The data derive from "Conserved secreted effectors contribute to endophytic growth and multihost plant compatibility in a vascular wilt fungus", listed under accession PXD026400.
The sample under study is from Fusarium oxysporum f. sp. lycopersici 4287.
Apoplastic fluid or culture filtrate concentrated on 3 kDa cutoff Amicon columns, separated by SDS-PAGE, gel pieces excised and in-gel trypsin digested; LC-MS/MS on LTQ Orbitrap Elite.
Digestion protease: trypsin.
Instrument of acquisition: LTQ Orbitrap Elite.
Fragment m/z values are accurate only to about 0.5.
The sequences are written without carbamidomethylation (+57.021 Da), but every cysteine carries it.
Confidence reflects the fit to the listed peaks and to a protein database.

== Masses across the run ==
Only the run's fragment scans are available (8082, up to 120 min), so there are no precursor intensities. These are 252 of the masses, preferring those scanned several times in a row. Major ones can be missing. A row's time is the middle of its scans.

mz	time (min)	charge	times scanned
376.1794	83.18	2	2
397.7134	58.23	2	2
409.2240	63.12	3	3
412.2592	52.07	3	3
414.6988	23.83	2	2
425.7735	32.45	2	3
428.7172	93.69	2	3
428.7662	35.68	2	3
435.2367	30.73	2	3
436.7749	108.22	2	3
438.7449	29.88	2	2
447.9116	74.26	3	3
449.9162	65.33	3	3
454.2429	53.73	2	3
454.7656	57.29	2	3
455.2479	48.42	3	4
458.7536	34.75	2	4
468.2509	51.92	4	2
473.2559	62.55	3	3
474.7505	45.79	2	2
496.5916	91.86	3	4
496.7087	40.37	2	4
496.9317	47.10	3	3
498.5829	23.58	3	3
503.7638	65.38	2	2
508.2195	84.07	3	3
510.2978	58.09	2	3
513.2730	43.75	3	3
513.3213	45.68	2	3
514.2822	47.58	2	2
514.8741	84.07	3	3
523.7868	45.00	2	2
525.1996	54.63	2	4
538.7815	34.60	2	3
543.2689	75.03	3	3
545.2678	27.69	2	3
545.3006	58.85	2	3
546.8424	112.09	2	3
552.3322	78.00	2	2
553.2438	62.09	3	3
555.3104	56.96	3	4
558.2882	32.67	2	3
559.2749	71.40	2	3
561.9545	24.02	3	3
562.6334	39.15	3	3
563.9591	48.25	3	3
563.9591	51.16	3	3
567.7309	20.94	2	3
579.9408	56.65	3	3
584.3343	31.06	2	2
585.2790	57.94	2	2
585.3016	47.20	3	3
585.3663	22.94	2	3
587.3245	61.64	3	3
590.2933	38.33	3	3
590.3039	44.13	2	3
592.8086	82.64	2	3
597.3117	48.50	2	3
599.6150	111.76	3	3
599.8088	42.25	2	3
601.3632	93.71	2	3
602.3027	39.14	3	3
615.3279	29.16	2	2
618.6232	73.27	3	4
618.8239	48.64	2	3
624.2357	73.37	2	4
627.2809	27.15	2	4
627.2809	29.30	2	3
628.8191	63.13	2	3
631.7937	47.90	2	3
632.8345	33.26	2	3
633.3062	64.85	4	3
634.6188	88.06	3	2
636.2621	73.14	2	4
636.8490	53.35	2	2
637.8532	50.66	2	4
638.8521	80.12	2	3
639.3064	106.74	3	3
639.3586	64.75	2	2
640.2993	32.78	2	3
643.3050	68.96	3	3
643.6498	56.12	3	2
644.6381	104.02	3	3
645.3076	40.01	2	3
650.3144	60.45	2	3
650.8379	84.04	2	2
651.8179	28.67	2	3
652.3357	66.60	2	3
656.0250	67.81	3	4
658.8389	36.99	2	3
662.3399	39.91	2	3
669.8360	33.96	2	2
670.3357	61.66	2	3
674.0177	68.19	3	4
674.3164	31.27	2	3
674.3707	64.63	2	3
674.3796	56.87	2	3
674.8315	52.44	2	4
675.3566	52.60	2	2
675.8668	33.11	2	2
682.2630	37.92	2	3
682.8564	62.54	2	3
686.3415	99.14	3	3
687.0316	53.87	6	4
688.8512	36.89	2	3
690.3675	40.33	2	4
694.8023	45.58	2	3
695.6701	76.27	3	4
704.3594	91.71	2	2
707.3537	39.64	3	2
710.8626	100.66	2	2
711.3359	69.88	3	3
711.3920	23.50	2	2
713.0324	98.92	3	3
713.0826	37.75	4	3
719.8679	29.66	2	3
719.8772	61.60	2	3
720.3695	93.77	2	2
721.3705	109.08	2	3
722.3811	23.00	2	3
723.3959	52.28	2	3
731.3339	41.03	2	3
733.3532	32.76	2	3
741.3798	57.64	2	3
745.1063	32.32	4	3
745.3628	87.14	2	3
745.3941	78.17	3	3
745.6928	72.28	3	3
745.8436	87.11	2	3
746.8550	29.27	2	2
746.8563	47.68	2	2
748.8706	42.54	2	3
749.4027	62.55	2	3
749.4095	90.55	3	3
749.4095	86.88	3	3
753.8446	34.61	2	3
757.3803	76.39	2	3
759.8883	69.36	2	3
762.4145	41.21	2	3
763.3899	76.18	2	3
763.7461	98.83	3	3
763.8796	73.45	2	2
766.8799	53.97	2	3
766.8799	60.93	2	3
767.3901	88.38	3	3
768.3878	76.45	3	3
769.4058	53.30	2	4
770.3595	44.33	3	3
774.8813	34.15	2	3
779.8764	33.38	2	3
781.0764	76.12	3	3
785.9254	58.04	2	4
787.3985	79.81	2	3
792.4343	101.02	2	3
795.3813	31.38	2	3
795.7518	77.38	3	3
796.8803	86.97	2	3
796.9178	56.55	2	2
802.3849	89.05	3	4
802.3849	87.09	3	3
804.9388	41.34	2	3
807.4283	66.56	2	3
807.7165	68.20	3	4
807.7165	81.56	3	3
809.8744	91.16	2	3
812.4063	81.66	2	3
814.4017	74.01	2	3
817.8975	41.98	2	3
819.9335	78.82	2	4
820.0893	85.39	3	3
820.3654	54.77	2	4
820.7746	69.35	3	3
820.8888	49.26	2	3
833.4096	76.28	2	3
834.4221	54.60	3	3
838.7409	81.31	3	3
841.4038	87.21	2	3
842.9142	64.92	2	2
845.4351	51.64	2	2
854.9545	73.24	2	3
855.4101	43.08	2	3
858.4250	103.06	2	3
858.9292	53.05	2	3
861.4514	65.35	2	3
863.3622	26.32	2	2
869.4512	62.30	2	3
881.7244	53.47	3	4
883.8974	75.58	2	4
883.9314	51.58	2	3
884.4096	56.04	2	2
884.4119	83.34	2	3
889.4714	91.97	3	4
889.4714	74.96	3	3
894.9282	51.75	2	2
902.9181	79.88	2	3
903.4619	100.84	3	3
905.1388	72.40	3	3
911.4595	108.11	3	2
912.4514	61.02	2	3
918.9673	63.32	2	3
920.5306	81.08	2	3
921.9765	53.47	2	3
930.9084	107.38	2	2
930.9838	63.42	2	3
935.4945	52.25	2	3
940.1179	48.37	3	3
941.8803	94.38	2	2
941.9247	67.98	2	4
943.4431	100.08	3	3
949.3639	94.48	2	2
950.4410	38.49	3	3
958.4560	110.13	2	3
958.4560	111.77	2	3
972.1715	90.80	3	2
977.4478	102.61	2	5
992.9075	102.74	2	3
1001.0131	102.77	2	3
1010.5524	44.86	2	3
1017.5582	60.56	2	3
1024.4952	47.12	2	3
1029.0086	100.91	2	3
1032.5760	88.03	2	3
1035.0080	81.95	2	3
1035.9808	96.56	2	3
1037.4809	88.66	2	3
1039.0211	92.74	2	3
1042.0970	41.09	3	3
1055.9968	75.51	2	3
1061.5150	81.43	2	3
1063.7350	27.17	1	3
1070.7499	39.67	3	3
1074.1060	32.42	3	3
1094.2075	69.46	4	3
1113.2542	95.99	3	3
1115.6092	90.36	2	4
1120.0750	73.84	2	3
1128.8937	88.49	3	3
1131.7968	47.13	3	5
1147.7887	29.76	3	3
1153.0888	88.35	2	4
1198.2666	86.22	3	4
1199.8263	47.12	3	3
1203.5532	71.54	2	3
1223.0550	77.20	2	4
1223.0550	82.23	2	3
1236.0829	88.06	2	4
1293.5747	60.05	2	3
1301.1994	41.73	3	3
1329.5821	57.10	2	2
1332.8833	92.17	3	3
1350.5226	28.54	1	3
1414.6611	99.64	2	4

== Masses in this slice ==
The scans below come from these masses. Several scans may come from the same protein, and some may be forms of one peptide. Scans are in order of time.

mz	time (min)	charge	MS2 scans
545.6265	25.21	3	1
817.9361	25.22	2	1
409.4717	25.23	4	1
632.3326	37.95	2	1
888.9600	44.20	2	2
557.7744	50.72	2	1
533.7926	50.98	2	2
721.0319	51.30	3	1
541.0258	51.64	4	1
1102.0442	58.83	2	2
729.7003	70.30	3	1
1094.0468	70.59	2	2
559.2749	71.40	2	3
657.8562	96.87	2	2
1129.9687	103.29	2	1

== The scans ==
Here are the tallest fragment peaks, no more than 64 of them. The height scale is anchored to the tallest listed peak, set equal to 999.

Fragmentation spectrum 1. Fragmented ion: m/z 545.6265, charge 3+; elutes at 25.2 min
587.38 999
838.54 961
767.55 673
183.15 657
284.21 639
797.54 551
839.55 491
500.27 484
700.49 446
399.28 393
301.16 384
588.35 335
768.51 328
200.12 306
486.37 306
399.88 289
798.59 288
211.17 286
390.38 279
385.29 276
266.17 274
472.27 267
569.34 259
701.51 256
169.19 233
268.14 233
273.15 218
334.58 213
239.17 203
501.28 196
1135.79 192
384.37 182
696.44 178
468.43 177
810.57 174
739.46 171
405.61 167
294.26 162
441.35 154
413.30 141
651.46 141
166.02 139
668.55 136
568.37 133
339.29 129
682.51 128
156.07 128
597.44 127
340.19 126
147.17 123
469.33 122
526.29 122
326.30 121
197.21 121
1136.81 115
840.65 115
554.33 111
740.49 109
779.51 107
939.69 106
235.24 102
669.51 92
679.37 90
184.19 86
Top hit: AQYHPVAAPLTTTHK
Chance of being right: 0.99
Alternative assignments: none close
Fragment assignments: [(587.38, "y5+"), (838.54, "b8+"), (767.55, "b7+"), (183.15, "b2-NH3+"), (284.21, "y2+"), (797.54, "y7+"), (839.55, "b8+ iso1"), (500.27, "b4+"), (700.49, "y6+"), (399.28, "y7++"), (588.35, "y5+ iso1"), (768.51, "b7+ iso1"), (200.12, "b2+"), (486.37, "y4+"), (798.59, "y7+ iso1"), (385.29, "y3+"), (472.27, "a4+"), (569.34, "y5-H2O+ or a5+"), (701.51, "y6+ iso1"), (501.28, "b4+ iso1"), (1135.79, "y11+"), (384.37, "b7++"), (696.44, "b6+"), (468.43, "b9++"), (294.26, "y5++"), (568.37, "y11++"), (682.51, "y6-H2O+"), (597.44, "b5+"), (147.17, "y1+"), (1136.81, "y11+ iso1"), (779.51, "y7-H2O+"), (939.69, "y9+"), (679.37, "b6-NH3+")]

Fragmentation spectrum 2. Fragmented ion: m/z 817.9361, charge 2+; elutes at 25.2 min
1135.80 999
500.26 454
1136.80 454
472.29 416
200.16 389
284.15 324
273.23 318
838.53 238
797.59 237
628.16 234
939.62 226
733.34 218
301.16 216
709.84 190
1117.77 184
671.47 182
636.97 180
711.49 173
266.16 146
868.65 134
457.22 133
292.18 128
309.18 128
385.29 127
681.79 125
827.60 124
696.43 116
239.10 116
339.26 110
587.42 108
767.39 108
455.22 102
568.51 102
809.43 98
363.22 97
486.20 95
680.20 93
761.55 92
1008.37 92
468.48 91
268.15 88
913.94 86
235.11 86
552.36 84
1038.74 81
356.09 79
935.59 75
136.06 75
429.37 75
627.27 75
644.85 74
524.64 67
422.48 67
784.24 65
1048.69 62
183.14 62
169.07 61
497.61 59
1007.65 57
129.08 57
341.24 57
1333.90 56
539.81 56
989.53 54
Same neutral mass as scan 1, at another charge and at about the same time. Recurring here: that scan's b8+, y2+, y3+, y5+, y7+, y9+, y11+ and y11++.
Top hit: AQYHPVAAPLTTTHK
Chance of being right: 0.99
Alternative assignments: none close
Fragment assignments: [(1135.80, "y11+"), (500.26, "b4+"), (1136.80, "y11+ iso1"), (472.29, "a4+"), (200.16, "b2+"), (284.15, "y2+"), (838.53, "b8+"), (797.59, "y7+"), (939.62, "y9+"), (1117.77, "y11-H2O+"), (636.97, "y12++"), (266.16, "y2-H2O+"), (868.65, "y8+"), (385.29, "y3+"), (696.43, "b6+"), (587.42, "y5+"), (767.39, "b7+"), (568.51, "y11++"), (363.22, "b3+"), (468.48, "b9++ or y4-H2O+"), (1038.74, "y10+"), (935.59, "b9+"), (136.06, "immonium Y"), (1048.69, "b10+"), (183.14, "b2-NH3+"), (129.08, "y1-H2O+"), (1333.90, "b13-H2O+")]

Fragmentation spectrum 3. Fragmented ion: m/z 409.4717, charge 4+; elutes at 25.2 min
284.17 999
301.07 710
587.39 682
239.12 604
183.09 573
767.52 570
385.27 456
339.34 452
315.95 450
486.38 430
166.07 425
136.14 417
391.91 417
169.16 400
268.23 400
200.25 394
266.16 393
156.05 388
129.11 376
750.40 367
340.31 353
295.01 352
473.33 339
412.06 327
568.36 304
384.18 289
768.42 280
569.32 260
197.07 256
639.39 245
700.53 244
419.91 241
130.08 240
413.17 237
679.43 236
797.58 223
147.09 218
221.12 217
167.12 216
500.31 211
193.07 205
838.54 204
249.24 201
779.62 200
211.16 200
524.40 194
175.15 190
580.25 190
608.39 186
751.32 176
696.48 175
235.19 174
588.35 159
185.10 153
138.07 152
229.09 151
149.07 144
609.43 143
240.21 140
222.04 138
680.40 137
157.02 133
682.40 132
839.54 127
The same neutral mass as scan 1, in a different charge state and at about the same time. The peaks in common include that scan's y1+, y2+, y3+, y4+, y5+, y6+, y7+ and y11++.
Top hit: AQYHPVAAPLTTTHK
Chance of being right: 0.99
Alternative assignments: none close
Fragment assignments: [(284.17, "y2+"), (587.39, "y5+"), (767.52, "b7+"), (385.27, "y3+"), (486.38, "y4+"), (136.14, "immonium Y"), (200.25, "b2+"), (568.36, "y11++"), (384.18, "b7++"), (768.42, "b7+ iso1"), (700.53, "y6+"), (419.91, "b8++"), (679.43, "b6-NH3+"), (797.58, "y7+"), (147.09, "y1+"), (500.31, "b4+"), (838.54, "b8+"), (696.48, "b6+"), (588.35, "y5+ iso1"), (680.40, "b6-NH3+ iso1"), (839.54, "b8+ iso1")]

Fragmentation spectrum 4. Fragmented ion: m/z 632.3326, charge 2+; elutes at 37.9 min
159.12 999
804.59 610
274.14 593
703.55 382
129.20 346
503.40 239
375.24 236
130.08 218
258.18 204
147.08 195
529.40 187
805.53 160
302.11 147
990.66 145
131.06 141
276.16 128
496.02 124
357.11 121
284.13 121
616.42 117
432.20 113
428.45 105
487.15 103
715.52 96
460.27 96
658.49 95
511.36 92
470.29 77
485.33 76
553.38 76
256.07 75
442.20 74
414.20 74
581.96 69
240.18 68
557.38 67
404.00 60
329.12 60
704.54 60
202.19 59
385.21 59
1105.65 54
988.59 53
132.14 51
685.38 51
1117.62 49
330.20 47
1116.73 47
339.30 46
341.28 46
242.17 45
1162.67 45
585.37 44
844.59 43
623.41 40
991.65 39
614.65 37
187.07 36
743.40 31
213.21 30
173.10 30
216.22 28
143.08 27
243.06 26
Top hit: TGDWTSIKVEK
Chance of being right: 0.99
Alternative assignments: none close
Fragment assignments: [(804.59, "y7+"), (274.14, "b3+"), (703.55, "y6+"), (129.20, "y1-H2O+"), (503.40, "y4+"), (375.24, "y3+"), (258.18, "y2-H2O+"), (147.08, "y1+"), (805.53, "y7+ iso1"), (990.66, "y8+"), (276.16, "y2+"), (496.02, "y8++"), (616.42, "y5+"), (432.20, "a4+"), (460.27, "b4+"), (485.33, "y4-H2O+"), (553.38, "y9++"), (256.07, "b3-H2O+"), (442.20, "b4-H2O+"), (581.96, "y10++"), (704.54, "y6+ iso1"), (1105.65, "y9+"), (988.59, "b9+"), (685.38, "y6-H2O+"), (1117.62, "b10+"), (1162.67, "y10+"), (623.41, "precursor-H2O++"), (991.65, "y8+ iso1"), (743.40, "b7-H2O+")]

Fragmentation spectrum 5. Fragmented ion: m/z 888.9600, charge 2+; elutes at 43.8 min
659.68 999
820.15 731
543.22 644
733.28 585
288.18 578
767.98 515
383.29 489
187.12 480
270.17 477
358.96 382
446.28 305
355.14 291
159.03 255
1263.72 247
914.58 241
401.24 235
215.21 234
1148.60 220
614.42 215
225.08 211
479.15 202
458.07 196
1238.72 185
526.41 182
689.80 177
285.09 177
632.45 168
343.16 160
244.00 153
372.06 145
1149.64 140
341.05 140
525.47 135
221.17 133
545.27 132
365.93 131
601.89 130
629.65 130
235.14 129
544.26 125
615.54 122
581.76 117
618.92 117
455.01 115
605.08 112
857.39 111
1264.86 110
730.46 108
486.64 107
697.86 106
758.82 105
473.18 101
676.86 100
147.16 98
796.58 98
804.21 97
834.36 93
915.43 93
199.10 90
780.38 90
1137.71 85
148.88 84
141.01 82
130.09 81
Top hit: SVTIIDYAGKDAPGQNK
Chance of being right: 0.99
Alternative assignments: none close
Fragment assignments: [(543.22, "y5+"), (288.18, "b3+"), (383.29, "b4-H2O+"), (187.12, "b2+"), (270.17, "b3-H2O+"), (446.28, "y4+"), (1263.72, "y12+"), (914.58, "y9+"), (401.24, "b4+"), (1148.60, "y11+"), (614.42, "y6+"), (632.45, "y12++"), (1149.64, "y11+ iso1"), (544.26, "y5+ iso1"), (857.39, "y8+"), (1264.86, "y12+ iso1"), (147.16, "y1+"), (915.43, "y9+ iso1"), (130.09, "y1-NH3+")]

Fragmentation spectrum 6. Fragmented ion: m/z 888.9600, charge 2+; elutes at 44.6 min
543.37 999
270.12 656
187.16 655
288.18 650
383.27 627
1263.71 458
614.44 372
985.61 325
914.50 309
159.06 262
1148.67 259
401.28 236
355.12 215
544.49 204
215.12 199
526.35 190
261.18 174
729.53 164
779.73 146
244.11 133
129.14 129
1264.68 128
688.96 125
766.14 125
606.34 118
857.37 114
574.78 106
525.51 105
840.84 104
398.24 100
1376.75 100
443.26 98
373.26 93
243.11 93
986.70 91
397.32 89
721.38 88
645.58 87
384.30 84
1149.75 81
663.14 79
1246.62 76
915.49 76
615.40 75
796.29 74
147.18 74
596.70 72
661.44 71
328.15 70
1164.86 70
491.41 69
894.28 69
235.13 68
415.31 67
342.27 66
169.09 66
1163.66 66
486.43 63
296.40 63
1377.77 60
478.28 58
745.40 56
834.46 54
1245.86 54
Same precursor as scan 5. Shared peaks include scan 5's b4+, y1+, y5+, y6+, y8+, y9+, y11+ and y12+.
Top hit: SVTIIDYAGKDAPGQNK
Chance of being right: 0.99
Alternative assignments: none close
Fragment assignments: [(543.37, "y5+"), (270.12, "b3-H2O+"), (187.16, "b2+"), (288.18, "b3+"), (383.27, "b4-H2O+"), (1263.71, "y12+"), (614.44, "y6+"), (985.61, "y10+"), (914.50, "y9+"), (159.06, "a2+"), (1148.67, "y11+"), (401.28, "b4+"), (544.49, "y5+ iso1"), (526.35, "y5-NH3+"), (261.18, "y2+"), (729.53, "y7+"), (244.11, "y2-NH3+"), (129.14, "y1-H2O+"), (1264.68, "y12+ iso1"), (688.96, "y13++"), (857.37, "y8+"), (574.78, "y11++"), (1376.75, "y13+"), (373.26, "a4+"), (986.70, "y10+ iso1"), (384.30, "b4-H2O+ iso1"), (1149.75, "y11+ iso1"), (1246.62, "y12-NH3+"), (915.49, "y9+ iso1"), (615.40, "y6+ iso1"), (147.18, "y1+"), (169.09, "b2-H2O+"), (1163.66, "b11+"), (486.43, "a5+"), (1377.77, "y13+ iso1"), (745.40, "y14++")]

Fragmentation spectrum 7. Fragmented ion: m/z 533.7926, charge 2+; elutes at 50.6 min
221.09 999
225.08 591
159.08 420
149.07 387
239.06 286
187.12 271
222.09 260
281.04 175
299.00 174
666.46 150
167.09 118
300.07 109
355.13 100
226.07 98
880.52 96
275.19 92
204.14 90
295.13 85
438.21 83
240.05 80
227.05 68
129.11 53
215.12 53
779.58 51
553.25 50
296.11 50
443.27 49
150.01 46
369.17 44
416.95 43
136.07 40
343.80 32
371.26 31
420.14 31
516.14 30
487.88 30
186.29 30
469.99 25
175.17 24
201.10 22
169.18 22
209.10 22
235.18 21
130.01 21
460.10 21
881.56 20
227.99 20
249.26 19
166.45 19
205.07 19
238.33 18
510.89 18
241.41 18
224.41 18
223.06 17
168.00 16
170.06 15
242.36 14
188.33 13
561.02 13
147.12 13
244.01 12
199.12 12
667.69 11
Against scan 5, this peptide measures about 710.33 Da lighter. Recurring here: that scan's b2+ and y1+. Moved by the same mass: that scan's y9+ to 204.14 (y2+ here), y11+ to 438.21 (y4+ here), y12+ to 553.25 (y5+ here).
Top hit: SVTIIDYAGK
Chance of being right: 0.99
Alternative assignments: none close
Fragment assignments: [(159.08, "a2+"), (187.12, "b2+"), (666.46, "y6+"), (880.52, "y8+"), (275.19, "y3+"), (204.14, "y2+"), (438.21, "y4+"), (129.11, "y1-H2O+"), (779.58, "y7+"), (553.25, "y5+"), (136.07, "immonium Y"), (169.18, "b2-H2O+"), (881.56, "y8+ iso1"), (147.12, "y1+")]

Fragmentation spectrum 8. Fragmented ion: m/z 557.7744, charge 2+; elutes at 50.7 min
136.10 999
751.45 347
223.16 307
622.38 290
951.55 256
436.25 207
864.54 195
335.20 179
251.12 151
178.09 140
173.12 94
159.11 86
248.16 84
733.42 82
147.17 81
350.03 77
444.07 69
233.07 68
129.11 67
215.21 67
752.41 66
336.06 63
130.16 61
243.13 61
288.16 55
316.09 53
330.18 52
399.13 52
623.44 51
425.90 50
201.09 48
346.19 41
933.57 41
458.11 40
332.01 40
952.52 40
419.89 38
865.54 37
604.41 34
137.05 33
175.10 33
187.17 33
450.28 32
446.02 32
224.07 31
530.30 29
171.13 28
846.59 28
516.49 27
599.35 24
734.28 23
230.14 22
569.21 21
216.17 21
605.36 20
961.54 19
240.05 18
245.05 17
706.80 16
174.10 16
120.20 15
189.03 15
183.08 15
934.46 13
Top hit: YSIEWTSTK
Chance of being right: 0.99
Alternative assignments: none close
Fragment assignments: [(751.45, "y6+"), (223.16, "a2+"), (622.38, "y5+"), (951.55, "y8+"), (436.25, "y4+"), (864.54, "y7+"), (335.20, "y3+"), (251.12, "b2+"), (159.11, "immonium W"), (248.16, "y2+"), (733.42, "y6-H2O+"), (147.17, "y1+"), (233.07, "b2-H2O+"), (129.11, "y1-H2O+"), (623.44, "y5+ iso1"), (346.19, "b3-H2O+"), (933.57, "y8-H2O+"), (952.52, "y8+ iso1"), (865.54, "y7+ iso1"), (604.41, "y5-H2O+"), (734.28, "y6-H2O+ iso1"), (230.14, "y2-H2O+")]

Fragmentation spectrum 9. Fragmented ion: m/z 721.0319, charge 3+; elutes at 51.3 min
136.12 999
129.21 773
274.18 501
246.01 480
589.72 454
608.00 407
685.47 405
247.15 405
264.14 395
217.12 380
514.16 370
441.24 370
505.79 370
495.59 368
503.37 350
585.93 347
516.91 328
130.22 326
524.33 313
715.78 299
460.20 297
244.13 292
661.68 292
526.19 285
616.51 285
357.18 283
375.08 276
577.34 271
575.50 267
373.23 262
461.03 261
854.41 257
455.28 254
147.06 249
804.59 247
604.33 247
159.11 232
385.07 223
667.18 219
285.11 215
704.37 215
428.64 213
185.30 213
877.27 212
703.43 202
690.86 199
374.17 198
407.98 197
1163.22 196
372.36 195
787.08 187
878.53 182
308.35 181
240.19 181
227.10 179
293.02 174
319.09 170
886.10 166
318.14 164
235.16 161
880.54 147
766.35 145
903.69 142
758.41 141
Relative to scan 4, the neutral mass is about 897.42 Da heavier. The peaks in common include that scan's y1+, y3+, y4+, y5+ and y6+.
Top hit: QYVYTDKTGDWTSIKVEK
Chance of being right: 0.90
Alternative assignments: none close
Fragment assignments: [(136.12, "immonium Y"), (129.21, "y1-H2O+"), (274.18, "b2-H2O+"), (264.14, "a2+"), (503.37, "y4+"), (616.51, "y5+"), (357.18, "y3-H2O+"), (375.08, "y3+"), (577.34, "b10-H2O++"), (373.23, "b3-H2O+"), (147.06, "y1+"), (804.59, "y7+ or y14++"), (159.11, "immonium W"), (703.43, "y6+"), (886.10, "y15++")]

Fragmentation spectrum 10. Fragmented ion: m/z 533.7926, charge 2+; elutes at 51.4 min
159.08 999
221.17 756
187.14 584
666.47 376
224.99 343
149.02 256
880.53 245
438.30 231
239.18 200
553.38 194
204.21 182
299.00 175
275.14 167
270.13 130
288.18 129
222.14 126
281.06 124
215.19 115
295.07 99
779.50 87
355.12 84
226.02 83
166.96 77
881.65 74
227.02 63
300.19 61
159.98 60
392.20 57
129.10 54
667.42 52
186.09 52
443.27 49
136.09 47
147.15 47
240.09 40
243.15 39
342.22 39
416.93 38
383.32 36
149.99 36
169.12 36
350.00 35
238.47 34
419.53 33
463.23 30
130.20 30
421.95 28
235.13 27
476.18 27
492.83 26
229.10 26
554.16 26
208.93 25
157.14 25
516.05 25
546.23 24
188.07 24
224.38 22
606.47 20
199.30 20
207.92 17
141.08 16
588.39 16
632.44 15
Same precursor as scan 7. Shared peaks include that scan's y1+, y2+, y3+, y4+, y5+, y6+, y7+ and y8+.
Top hit: SVTIIDYAGK
Chance of being right: 0.99
Alternative assignments: none close
Fragment assignments: [(159.08, "a2+"), (187.14, "b2+"), (666.47, "y6+"), (880.53, "y8+"), (438.30, "y4+"), (553.38, "y5+"), (204.21, "y2+"), (275.14, "y3+"), (270.13, "b3-H2O+"), (288.18, "b3+"), (779.50, "y7+"), (881.65, "y8+ iso1"), (667.42, "y6+ iso1"), (186.09, "y2-H2O+"), (136.09, "immonium Y"), (147.15, "y1+"), (383.32, "b4-H2O+"), (169.12, "b2-H2O+")]

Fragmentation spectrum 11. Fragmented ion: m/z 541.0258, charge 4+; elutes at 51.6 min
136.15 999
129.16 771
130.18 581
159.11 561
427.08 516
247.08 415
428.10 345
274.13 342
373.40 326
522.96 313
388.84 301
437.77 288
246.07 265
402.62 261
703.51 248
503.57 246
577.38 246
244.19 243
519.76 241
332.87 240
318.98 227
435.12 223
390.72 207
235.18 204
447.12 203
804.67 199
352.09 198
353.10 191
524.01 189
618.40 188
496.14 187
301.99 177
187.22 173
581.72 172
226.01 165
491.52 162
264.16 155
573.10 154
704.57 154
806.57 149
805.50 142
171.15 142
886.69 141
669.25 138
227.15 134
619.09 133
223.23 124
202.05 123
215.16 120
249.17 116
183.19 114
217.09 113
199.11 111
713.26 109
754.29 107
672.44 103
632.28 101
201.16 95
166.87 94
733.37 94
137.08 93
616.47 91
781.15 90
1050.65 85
Same neutral mass as scan 9, in a different charge state and at about the same time. The peaks in common include scan 9's y4+, y5+ and y6+.
Top hit: QYVYTDKTGDWTSIKVEK
Chance of being right: 0.99
Alternative assignments: none close
Fragment assignments: [(136.15, "immonium Y"), (129.16, "y1-H2O+"), (159.11, "immonium W"), (274.13, "b2-H2O+"), (703.51, "y6+"), (503.57, "y4+"), (804.67, "y7+ or y14++"), (581.72, "y10++"), (264.16, "a2+"), (754.29, "y13++"), (632.28, "y11++"), (616.47, "y5+")]

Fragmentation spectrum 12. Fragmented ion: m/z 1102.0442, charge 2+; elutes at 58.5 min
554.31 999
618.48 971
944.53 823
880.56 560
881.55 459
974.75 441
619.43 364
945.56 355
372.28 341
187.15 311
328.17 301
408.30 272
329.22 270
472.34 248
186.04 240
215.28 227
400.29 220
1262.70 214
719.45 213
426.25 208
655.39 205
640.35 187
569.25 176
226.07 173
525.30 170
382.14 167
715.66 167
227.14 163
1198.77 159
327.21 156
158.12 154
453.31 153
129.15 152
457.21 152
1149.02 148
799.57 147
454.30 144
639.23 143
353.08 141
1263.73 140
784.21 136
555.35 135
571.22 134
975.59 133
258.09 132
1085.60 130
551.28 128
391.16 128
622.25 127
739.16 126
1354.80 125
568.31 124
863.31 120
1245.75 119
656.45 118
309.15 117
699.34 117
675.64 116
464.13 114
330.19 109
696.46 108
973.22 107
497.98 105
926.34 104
Top hit: TLNAADAQGVNGFPQTPM(ox)QVK
Chance of being right: 0.90
Alternative assignments: none close
Fragment assignments: [(618.48, "y5+"), (944.53, "y8+"), (619.43, "y5+ iso1"), (945.56, "y8+ iso1"), (372.28, "a4+"), (187.15, "a2+"), (329.22, "b3+"), (215.28, "b2+"), (400.29, "b4+"), (1262.70, "y11+"), (719.45, "y6+"), (640.35, "b7-NH3+"), (569.25, "b6-NH3+"), (453.31, "b5-H2O+"), (129.15, "y1-H2O+"), (1263.73, "y11+ iso1"), (568.31, "b6-H2O+")]

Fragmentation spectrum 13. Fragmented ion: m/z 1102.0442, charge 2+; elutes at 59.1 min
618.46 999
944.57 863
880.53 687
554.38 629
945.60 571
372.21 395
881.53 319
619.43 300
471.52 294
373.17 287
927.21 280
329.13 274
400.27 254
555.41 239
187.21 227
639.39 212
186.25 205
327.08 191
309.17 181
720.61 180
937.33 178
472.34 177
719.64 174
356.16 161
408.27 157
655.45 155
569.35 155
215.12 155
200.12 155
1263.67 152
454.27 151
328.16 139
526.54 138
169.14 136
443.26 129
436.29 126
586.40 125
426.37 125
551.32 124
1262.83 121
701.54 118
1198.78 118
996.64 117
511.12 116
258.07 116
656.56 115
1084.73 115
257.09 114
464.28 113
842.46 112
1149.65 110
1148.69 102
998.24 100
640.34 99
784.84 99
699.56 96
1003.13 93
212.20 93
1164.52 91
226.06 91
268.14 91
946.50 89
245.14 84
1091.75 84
The same precursor as scan 12. Recurring here: that scan's b2+, b3+, b4+, y5+, y6+, y8+ and y11+.
Top hit: TLNAADAQGVNGFPQTPM(ox)QVK
Chance of being right: 0.99
Alternative assignments: none close
Fragment assignments: [(618.46, "y5+"), (944.57, "y8+"), (945.60, "y8+ iso1"), (372.21, "a4+"), (619.43, "y5+ iso1"), (471.52, "b5+"), (329.13, "b3+"), (400.27, "b4+"), (187.21, "a2+"), (639.39, "b7-H2O+"), (719.64, "y6+"), (569.35, "b6-NH3+"), (215.12, "b2+"), (454.27, "b5-NH3+"), (443.26, "a5+"), (586.40, "b6+"), (1262.83, "y11+"), (842.46, "b9+"), (1148.69, "y10+"), (1091.75, "y9+")]

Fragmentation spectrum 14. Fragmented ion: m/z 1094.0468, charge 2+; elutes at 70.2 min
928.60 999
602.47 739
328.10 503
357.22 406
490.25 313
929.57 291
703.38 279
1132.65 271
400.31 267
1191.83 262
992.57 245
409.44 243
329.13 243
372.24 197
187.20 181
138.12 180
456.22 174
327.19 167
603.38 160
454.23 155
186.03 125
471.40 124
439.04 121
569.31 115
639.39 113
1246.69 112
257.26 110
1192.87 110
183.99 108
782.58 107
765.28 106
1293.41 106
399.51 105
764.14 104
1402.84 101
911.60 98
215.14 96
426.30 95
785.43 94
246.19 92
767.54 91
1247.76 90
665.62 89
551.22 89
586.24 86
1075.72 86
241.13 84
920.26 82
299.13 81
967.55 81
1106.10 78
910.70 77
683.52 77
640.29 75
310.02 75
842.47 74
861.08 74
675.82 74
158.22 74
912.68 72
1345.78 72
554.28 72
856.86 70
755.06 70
Compared with scan 12, this peptide measures about 15.99 Da lighter. The peaks in common include that scan's b2+ and b4+. Moved by the same mass: that scan's y5+ to 602.47, y6+ to 703.38, y8+ to 928.60, y11+ to 1246.69.
Top hit: TLNAADAQGVNGFPQTPMQVK
Chance of being right: 0.99
Alternative assignments: none close
Fragment assignments: [(928.60, "y8+"), (602.47, "y5+"), (357.22, "y3-NH3+"), (929.57, "y8+ iso1"), (703.38, "y6+"), (1132.65, "y10+"), (400.31, "b4+"), (372.24, "a4+"), (187.20, "a2+"), (603.38, "y5+ iso1"), (454.23, "b5-NH3+"), (471.40, "b5+"), (569.31, "b6-NH3+"), (639.39, "b7-H2O+"), (1246.69, "y11+"), (1402.84, "y13+"), (911.60, "y8-NH3+"), (215.14, "b2+"), (785.43, "b8+"), (246.19, "y2+"), (767.54, "b8-H2O+"), (1247.76, "y11+ iso1"), (586.24, "b6+"), (1075.72, "y9+"), (910.70, "y8-H2O+"), (842.47, "b9+"), (912.68, "y8-NH3+ iso1"), (1345.78, "y12+")]

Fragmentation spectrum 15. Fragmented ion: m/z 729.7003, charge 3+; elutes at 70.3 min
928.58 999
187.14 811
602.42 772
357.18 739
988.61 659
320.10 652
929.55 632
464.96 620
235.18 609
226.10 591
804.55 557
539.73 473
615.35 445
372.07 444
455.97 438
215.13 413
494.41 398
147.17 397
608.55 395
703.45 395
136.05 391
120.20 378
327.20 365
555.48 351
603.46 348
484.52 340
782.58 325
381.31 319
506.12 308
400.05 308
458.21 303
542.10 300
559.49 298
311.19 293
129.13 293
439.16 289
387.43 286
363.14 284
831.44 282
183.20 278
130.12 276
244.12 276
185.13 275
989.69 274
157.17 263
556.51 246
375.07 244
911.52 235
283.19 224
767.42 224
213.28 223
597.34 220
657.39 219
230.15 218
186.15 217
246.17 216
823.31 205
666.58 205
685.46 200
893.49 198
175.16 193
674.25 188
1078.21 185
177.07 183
Same neutral mass as scan 14, in a different charge state and at about the same time. The peaks in common include scan 14's b2+, y2+, y5+, y6+ and y8+.
Top hit: TLNAADAQGVNGFPQTPMQVK
Chance of being right: 0.99
Alternative assignments: none close
Fragment assignments: [(928.58, "y8+"), (187.14, "a2+"), (602.42, "y5+"), (929.55, "y8+ iso1"), (464.96, "y8++"), (215.13, "b2+"), (147.17, "y1+"), (703.45, "y6+"), (120.20, "immonium F"), (603.46, "y5+ iso1"), (311.19, "b3-H2O+"), (129.13, "y1-H2O+"), (831.44, "y7+"), (911.52, "y8-NH3+"), (767.42, "b8-H2O+"), (657.39, "b7+"), (246.17, "y2+"), (685.46, "y6-H2O+")]

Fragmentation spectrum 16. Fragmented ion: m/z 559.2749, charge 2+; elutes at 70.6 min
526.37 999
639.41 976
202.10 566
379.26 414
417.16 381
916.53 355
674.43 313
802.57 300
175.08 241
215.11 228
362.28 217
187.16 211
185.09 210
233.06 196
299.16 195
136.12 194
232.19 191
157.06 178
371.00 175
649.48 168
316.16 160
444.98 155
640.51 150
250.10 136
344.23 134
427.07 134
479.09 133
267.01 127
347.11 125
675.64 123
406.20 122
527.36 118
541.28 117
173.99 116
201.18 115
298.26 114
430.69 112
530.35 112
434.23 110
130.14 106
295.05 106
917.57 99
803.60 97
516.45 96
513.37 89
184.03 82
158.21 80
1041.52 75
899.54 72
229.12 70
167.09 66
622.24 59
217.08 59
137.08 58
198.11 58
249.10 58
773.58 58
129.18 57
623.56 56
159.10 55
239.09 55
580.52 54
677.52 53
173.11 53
Top hit: SNNYLFFGR
Chance of being right: 0.99
Alternative assignments: none close
Fragment assignments: [(526.37, "y4+"), (639.41, "y5+"), (202.10, "b2+"), (379.26, "y3+"), (916.53, "y7+"), (802.57, "y6+"), (175.08, "y1+"), (362.28, "y3-NH3+"), (185.09, "b2-NH3+"), (299.16, "b3-NH3+"), (136.12, "immonium Y"), (232.19, "y2+"), (157.06, "y1-H2O+"), (316.16, "b3+"), (640.51, "y5+ iso1"), (479.09, "b4+"), (527.36, "y4+ iso1"), (298.26, "b3-H2O+"), (917.57, "y7+ iso1"), (803.60, "y6+ iso1"), (184.03, "b2-H2O+"), (899.54, "y7-NH3+")]

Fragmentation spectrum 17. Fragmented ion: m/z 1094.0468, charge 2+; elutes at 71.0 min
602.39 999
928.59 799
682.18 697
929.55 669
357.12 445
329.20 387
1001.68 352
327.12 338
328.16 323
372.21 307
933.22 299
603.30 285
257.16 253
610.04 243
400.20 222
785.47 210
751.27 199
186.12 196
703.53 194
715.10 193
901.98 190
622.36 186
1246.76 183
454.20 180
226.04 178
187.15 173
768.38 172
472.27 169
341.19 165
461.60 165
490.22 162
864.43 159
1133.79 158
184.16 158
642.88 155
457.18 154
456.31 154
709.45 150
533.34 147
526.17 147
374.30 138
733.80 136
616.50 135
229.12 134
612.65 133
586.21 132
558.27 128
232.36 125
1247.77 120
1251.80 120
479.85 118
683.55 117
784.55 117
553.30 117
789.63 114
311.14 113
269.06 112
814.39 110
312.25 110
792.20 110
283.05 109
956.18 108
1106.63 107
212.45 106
Same precursor as scan 14. Recurring here: scan 14's b4+, b6+, b8+, y5+, y6+, y8+ and y11+.
Top hit: TLNAADAQGVNGFPQTPMQVK
Chance of being right: 0.90
Alternative assignments: none close
Fragment assignments: [(602.39, "y5+"), (928.59, "y8+"), (329.20, "b3+"), (372.21, "a4+"), (603.30, "y5+ iso1"), (400.20, "b4+"), (785.47, "b8+"), (703.53, "y6+"), (1246.76, "y11+"), (454.20, "b5-NH3+"), (768.38, "b8-NH3+"), (374.30, "y3+"), (586.21, "b6+"), (1247.77, "y11+ iso1"), (311.14, "b3-H2O+"), (814.39, "a9+ or y7-NH3+")]

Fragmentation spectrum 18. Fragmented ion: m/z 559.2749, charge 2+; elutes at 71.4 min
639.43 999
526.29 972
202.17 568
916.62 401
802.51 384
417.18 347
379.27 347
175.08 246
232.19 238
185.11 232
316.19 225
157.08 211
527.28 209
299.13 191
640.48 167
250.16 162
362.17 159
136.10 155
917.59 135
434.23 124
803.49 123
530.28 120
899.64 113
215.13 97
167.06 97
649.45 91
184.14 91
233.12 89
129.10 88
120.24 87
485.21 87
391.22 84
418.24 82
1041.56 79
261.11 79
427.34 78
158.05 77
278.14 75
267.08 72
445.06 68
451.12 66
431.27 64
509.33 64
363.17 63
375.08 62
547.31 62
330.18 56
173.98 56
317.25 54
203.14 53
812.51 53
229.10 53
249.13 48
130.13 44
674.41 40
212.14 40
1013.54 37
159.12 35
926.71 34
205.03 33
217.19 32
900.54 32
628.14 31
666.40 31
The same precursor as scan 16. The peaks in common include that scan's b3+, y1+, y2+, y3+, y4+, y5+, y6+ and y7+.
Top hit: SNNYLFFGR
Chance of being right: 0.99
Alternative assignments: none close
Fragment assignments: [(639.43, "y5+"), (526.29, "y4+"), (202.17, "b2+"), (916.62, "y7+"), (802.51, "y6+"), (379.27, "y3+"), (175.08, "y1+"), (232.19, "y2+"), (185.11, "b2-NH3+"), (316.19, "b3+"), (157.08, "y1-H2O+"), (527.28, "y4+ iso1"), (299.13, "b3-NH3+"), (640.48, "y5+ iso1"), (362.17, "y3-NH3+"), (136.10, "immonium Y"), (917.59, "y7+ iso1"), (803.49, "y6+ iso1"), (215.13, "y2-NH3+"), (184.14, "b2-H2O+"), (120.24, "immonium F"), (509.33, "y4-NH3+"), (1013.54, "y8-NH3+")]

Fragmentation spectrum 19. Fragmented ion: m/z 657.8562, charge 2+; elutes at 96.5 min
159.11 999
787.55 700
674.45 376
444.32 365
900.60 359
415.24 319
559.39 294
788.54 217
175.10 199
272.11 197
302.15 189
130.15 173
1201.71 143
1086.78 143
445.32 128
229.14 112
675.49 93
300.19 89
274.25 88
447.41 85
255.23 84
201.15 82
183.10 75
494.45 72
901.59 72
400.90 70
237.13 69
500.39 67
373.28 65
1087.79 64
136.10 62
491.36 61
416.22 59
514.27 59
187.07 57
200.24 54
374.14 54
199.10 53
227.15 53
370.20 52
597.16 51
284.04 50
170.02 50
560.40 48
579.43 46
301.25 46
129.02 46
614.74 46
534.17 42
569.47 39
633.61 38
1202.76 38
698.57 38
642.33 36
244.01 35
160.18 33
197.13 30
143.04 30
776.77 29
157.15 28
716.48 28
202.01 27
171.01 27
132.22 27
Top hit: IDWLIDDAVVR
Chance of being right: 0.99
Alternative assignments: none close
Fragment assignments: [(159.11, "immonium W"), (787.55, "y7+"), (674.45, "y6+"), (444.32, "y4+"), (900.60, "y8+"), (415.24, "b3+"), (559.39, "y5+"), (788.54, "y7+ iso1"), (175.10, "y1+"), (1201.71, "y10+"), (1086.78, "y9+"), (445.32, "y4+ iso1"), (229.14, "b2+"), (675.49, "y6+ iso1"), (274.25, "y2+"), (201.15, "a2+"), (901.59, "y8+ iso1"), (500.39, "a4+"), (373.28, "y3+"), (1087.79, "y9+ iso1"), (416.22, "b3+ iso1"), (560.40, "y5+ iso1"), (1202.76, "y10+ iso1"), (157.15, "y1-H2O+")]

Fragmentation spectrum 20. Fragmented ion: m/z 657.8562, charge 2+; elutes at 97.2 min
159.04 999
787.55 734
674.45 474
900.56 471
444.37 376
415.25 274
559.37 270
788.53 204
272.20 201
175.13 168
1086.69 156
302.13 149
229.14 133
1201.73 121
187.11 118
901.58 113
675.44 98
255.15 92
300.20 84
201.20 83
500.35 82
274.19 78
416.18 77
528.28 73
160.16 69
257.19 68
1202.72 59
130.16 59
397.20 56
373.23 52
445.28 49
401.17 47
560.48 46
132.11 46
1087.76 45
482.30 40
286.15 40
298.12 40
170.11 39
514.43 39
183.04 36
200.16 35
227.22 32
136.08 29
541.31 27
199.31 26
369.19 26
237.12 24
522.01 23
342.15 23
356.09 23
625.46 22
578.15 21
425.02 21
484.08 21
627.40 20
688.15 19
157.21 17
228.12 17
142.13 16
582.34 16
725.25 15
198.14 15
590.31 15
Same precursor as scan 19. Shared peaks include scan 19's y3+, y4+, y5+, y6+, y7+, y8+, y9+ and y10+.
Top hit: IDWLIDDAVVR
Chance of being right: 0.99
Alternative assignments: none close
Fragment assignments: [(159.04, "immonium W"), (787.55, "y7+"), (674.45, "y6+"), (900.56, "y8+"), (444.37, "y4+"), (415.25, "b3+"), (559.37, "y5+"), (788.53, "y7+ iso1"), (175.13, "y1+"), (1086.69, "y9+"), (229.14, "b2+"), (1201.73, "y10+"), (901.58, "y8+ iso1"), (675.44, "y6+ iso1"), (201.20, "a2+"), (500.35, "a4+"), (274.19, "y2+"), (416.18, "b3+ iso1"), (528.28, "b4+"), (257.19, "y2-NH3+"), (1202.72, "y10+ iso1"), (397.20, "b3-H2O+"), (373.23, "y3+"), (445.28, "y4+ iso1"), (560.48, "y5+ iso1"), (1087.76, "y9+ iso1"), (541.31, "y5-H2O+"), (157.21, "y1-H2O+")]

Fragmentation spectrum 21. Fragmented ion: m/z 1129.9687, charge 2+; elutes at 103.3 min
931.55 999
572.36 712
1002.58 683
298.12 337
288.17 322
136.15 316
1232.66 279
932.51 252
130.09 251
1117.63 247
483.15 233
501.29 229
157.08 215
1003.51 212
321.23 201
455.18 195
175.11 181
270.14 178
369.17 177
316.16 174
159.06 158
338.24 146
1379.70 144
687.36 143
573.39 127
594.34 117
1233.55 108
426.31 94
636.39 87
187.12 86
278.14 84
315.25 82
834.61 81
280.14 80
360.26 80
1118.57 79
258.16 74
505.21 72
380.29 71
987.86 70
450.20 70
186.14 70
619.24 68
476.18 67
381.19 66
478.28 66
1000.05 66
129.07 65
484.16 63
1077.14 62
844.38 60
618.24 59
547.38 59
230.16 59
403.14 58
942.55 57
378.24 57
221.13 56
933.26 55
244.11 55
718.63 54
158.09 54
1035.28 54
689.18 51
Top hit: EWAGGYTDFDDAPFDAYYR
Chance of being right: 0.99
Alternative assignments: none close
Fragment assignments: [(931.55, "y7+"), (572.36, "y4+"), (1002.58, "y8+"), (298.12, "b2-H2O+"), (288.17, "a2+"), (136.15, "immonium Y"), (1232.66, "y10+"), (932.51, "y7+ iso1"), (1117.63, "y9+"), (501.29, "b5+ or y3+"), (157.08, "y1-H2O+"), (1003.51, "y8+ iso1"), (321.23, "y2-NH3+"), (175.11, "y1+"), (369.17, "b3-H2O+"), (316.16, "b2+"), (159.06, "immonium W"), (338.24, "y2+"), (1379.70, "y11+"), (687.36, "y5+"), (573.39, "y4+ iso1"), (1233.55, "y10+ iso1"), (426.31, "b4-H2O+"), (636.39, "a6+"), (834.61, "y6+"), (1118.57, "y9+ iso1")]

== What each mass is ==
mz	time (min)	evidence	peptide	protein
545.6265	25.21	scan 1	AQYHPVAAPLTTTHK	Crh-like protein (A0A0J9WLB1)
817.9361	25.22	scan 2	AQYHPVAAPLTTTHK	Crh-like protein (A0A0J9WLB1)
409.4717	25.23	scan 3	AQYHPVAAPLTTTHK	Crh-like protein (A0A0J9WLB1)
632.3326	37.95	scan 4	TGDWTSIKVEK	Crh-like protein (A0A0J9WLB1)
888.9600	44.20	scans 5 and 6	SVTIIDYAGKDAPGQNK	Crh-like protein (A0A0J9WLB1)
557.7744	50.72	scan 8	YSIEWTSTK	Crh-like protein (A0A0J9WLB1)
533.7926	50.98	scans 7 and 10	SVTIIDYAGK	Crh-like protein (A0A0J9WLB1)
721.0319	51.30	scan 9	QYVYTDKTGDWTSIKVEK	Crh-like protein (A0A0J9WLB1)
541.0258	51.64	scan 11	QYVYTDKTGDWTSIKVEK	Crh-like protein (A0A0J9WLB1)
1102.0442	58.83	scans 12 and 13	TLNAADAQGVNGFPQTPM(ox)QVK	Crh-like protein (A0A0J9WLB1)
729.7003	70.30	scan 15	TLNAADAQGVNGFPQTPMQVK	Crh-like protein (A0A0J9WLB1)
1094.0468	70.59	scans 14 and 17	TLNAADAQGVNGFPQTPMQVK	Crh-like protein (A0A0J9WLB1)
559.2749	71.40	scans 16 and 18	SNNYLFFGR	Crh-like protein (A0A0J9WLB1)
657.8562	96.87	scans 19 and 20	IDWLIDDAVVR	Crh-like protein (A0A0J9WLB1)
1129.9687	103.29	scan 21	EWAGGYTDFDDAPFDAYYR	Crh-like protein (A0A0J9WLB1)

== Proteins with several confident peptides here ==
- Scans 1, 2, 3, 4, 5, 6, 7, 8, 9, 10, 11, 12, 13, 14, 15, 16, 17, 18, 19, 20 and 21: 10 peptides of Crh-like protein (FOXG_05950, A0A0J9WLB1). These scans cover residues 87-95, 150-205, 222-257 and 261-278 of its 429 residues.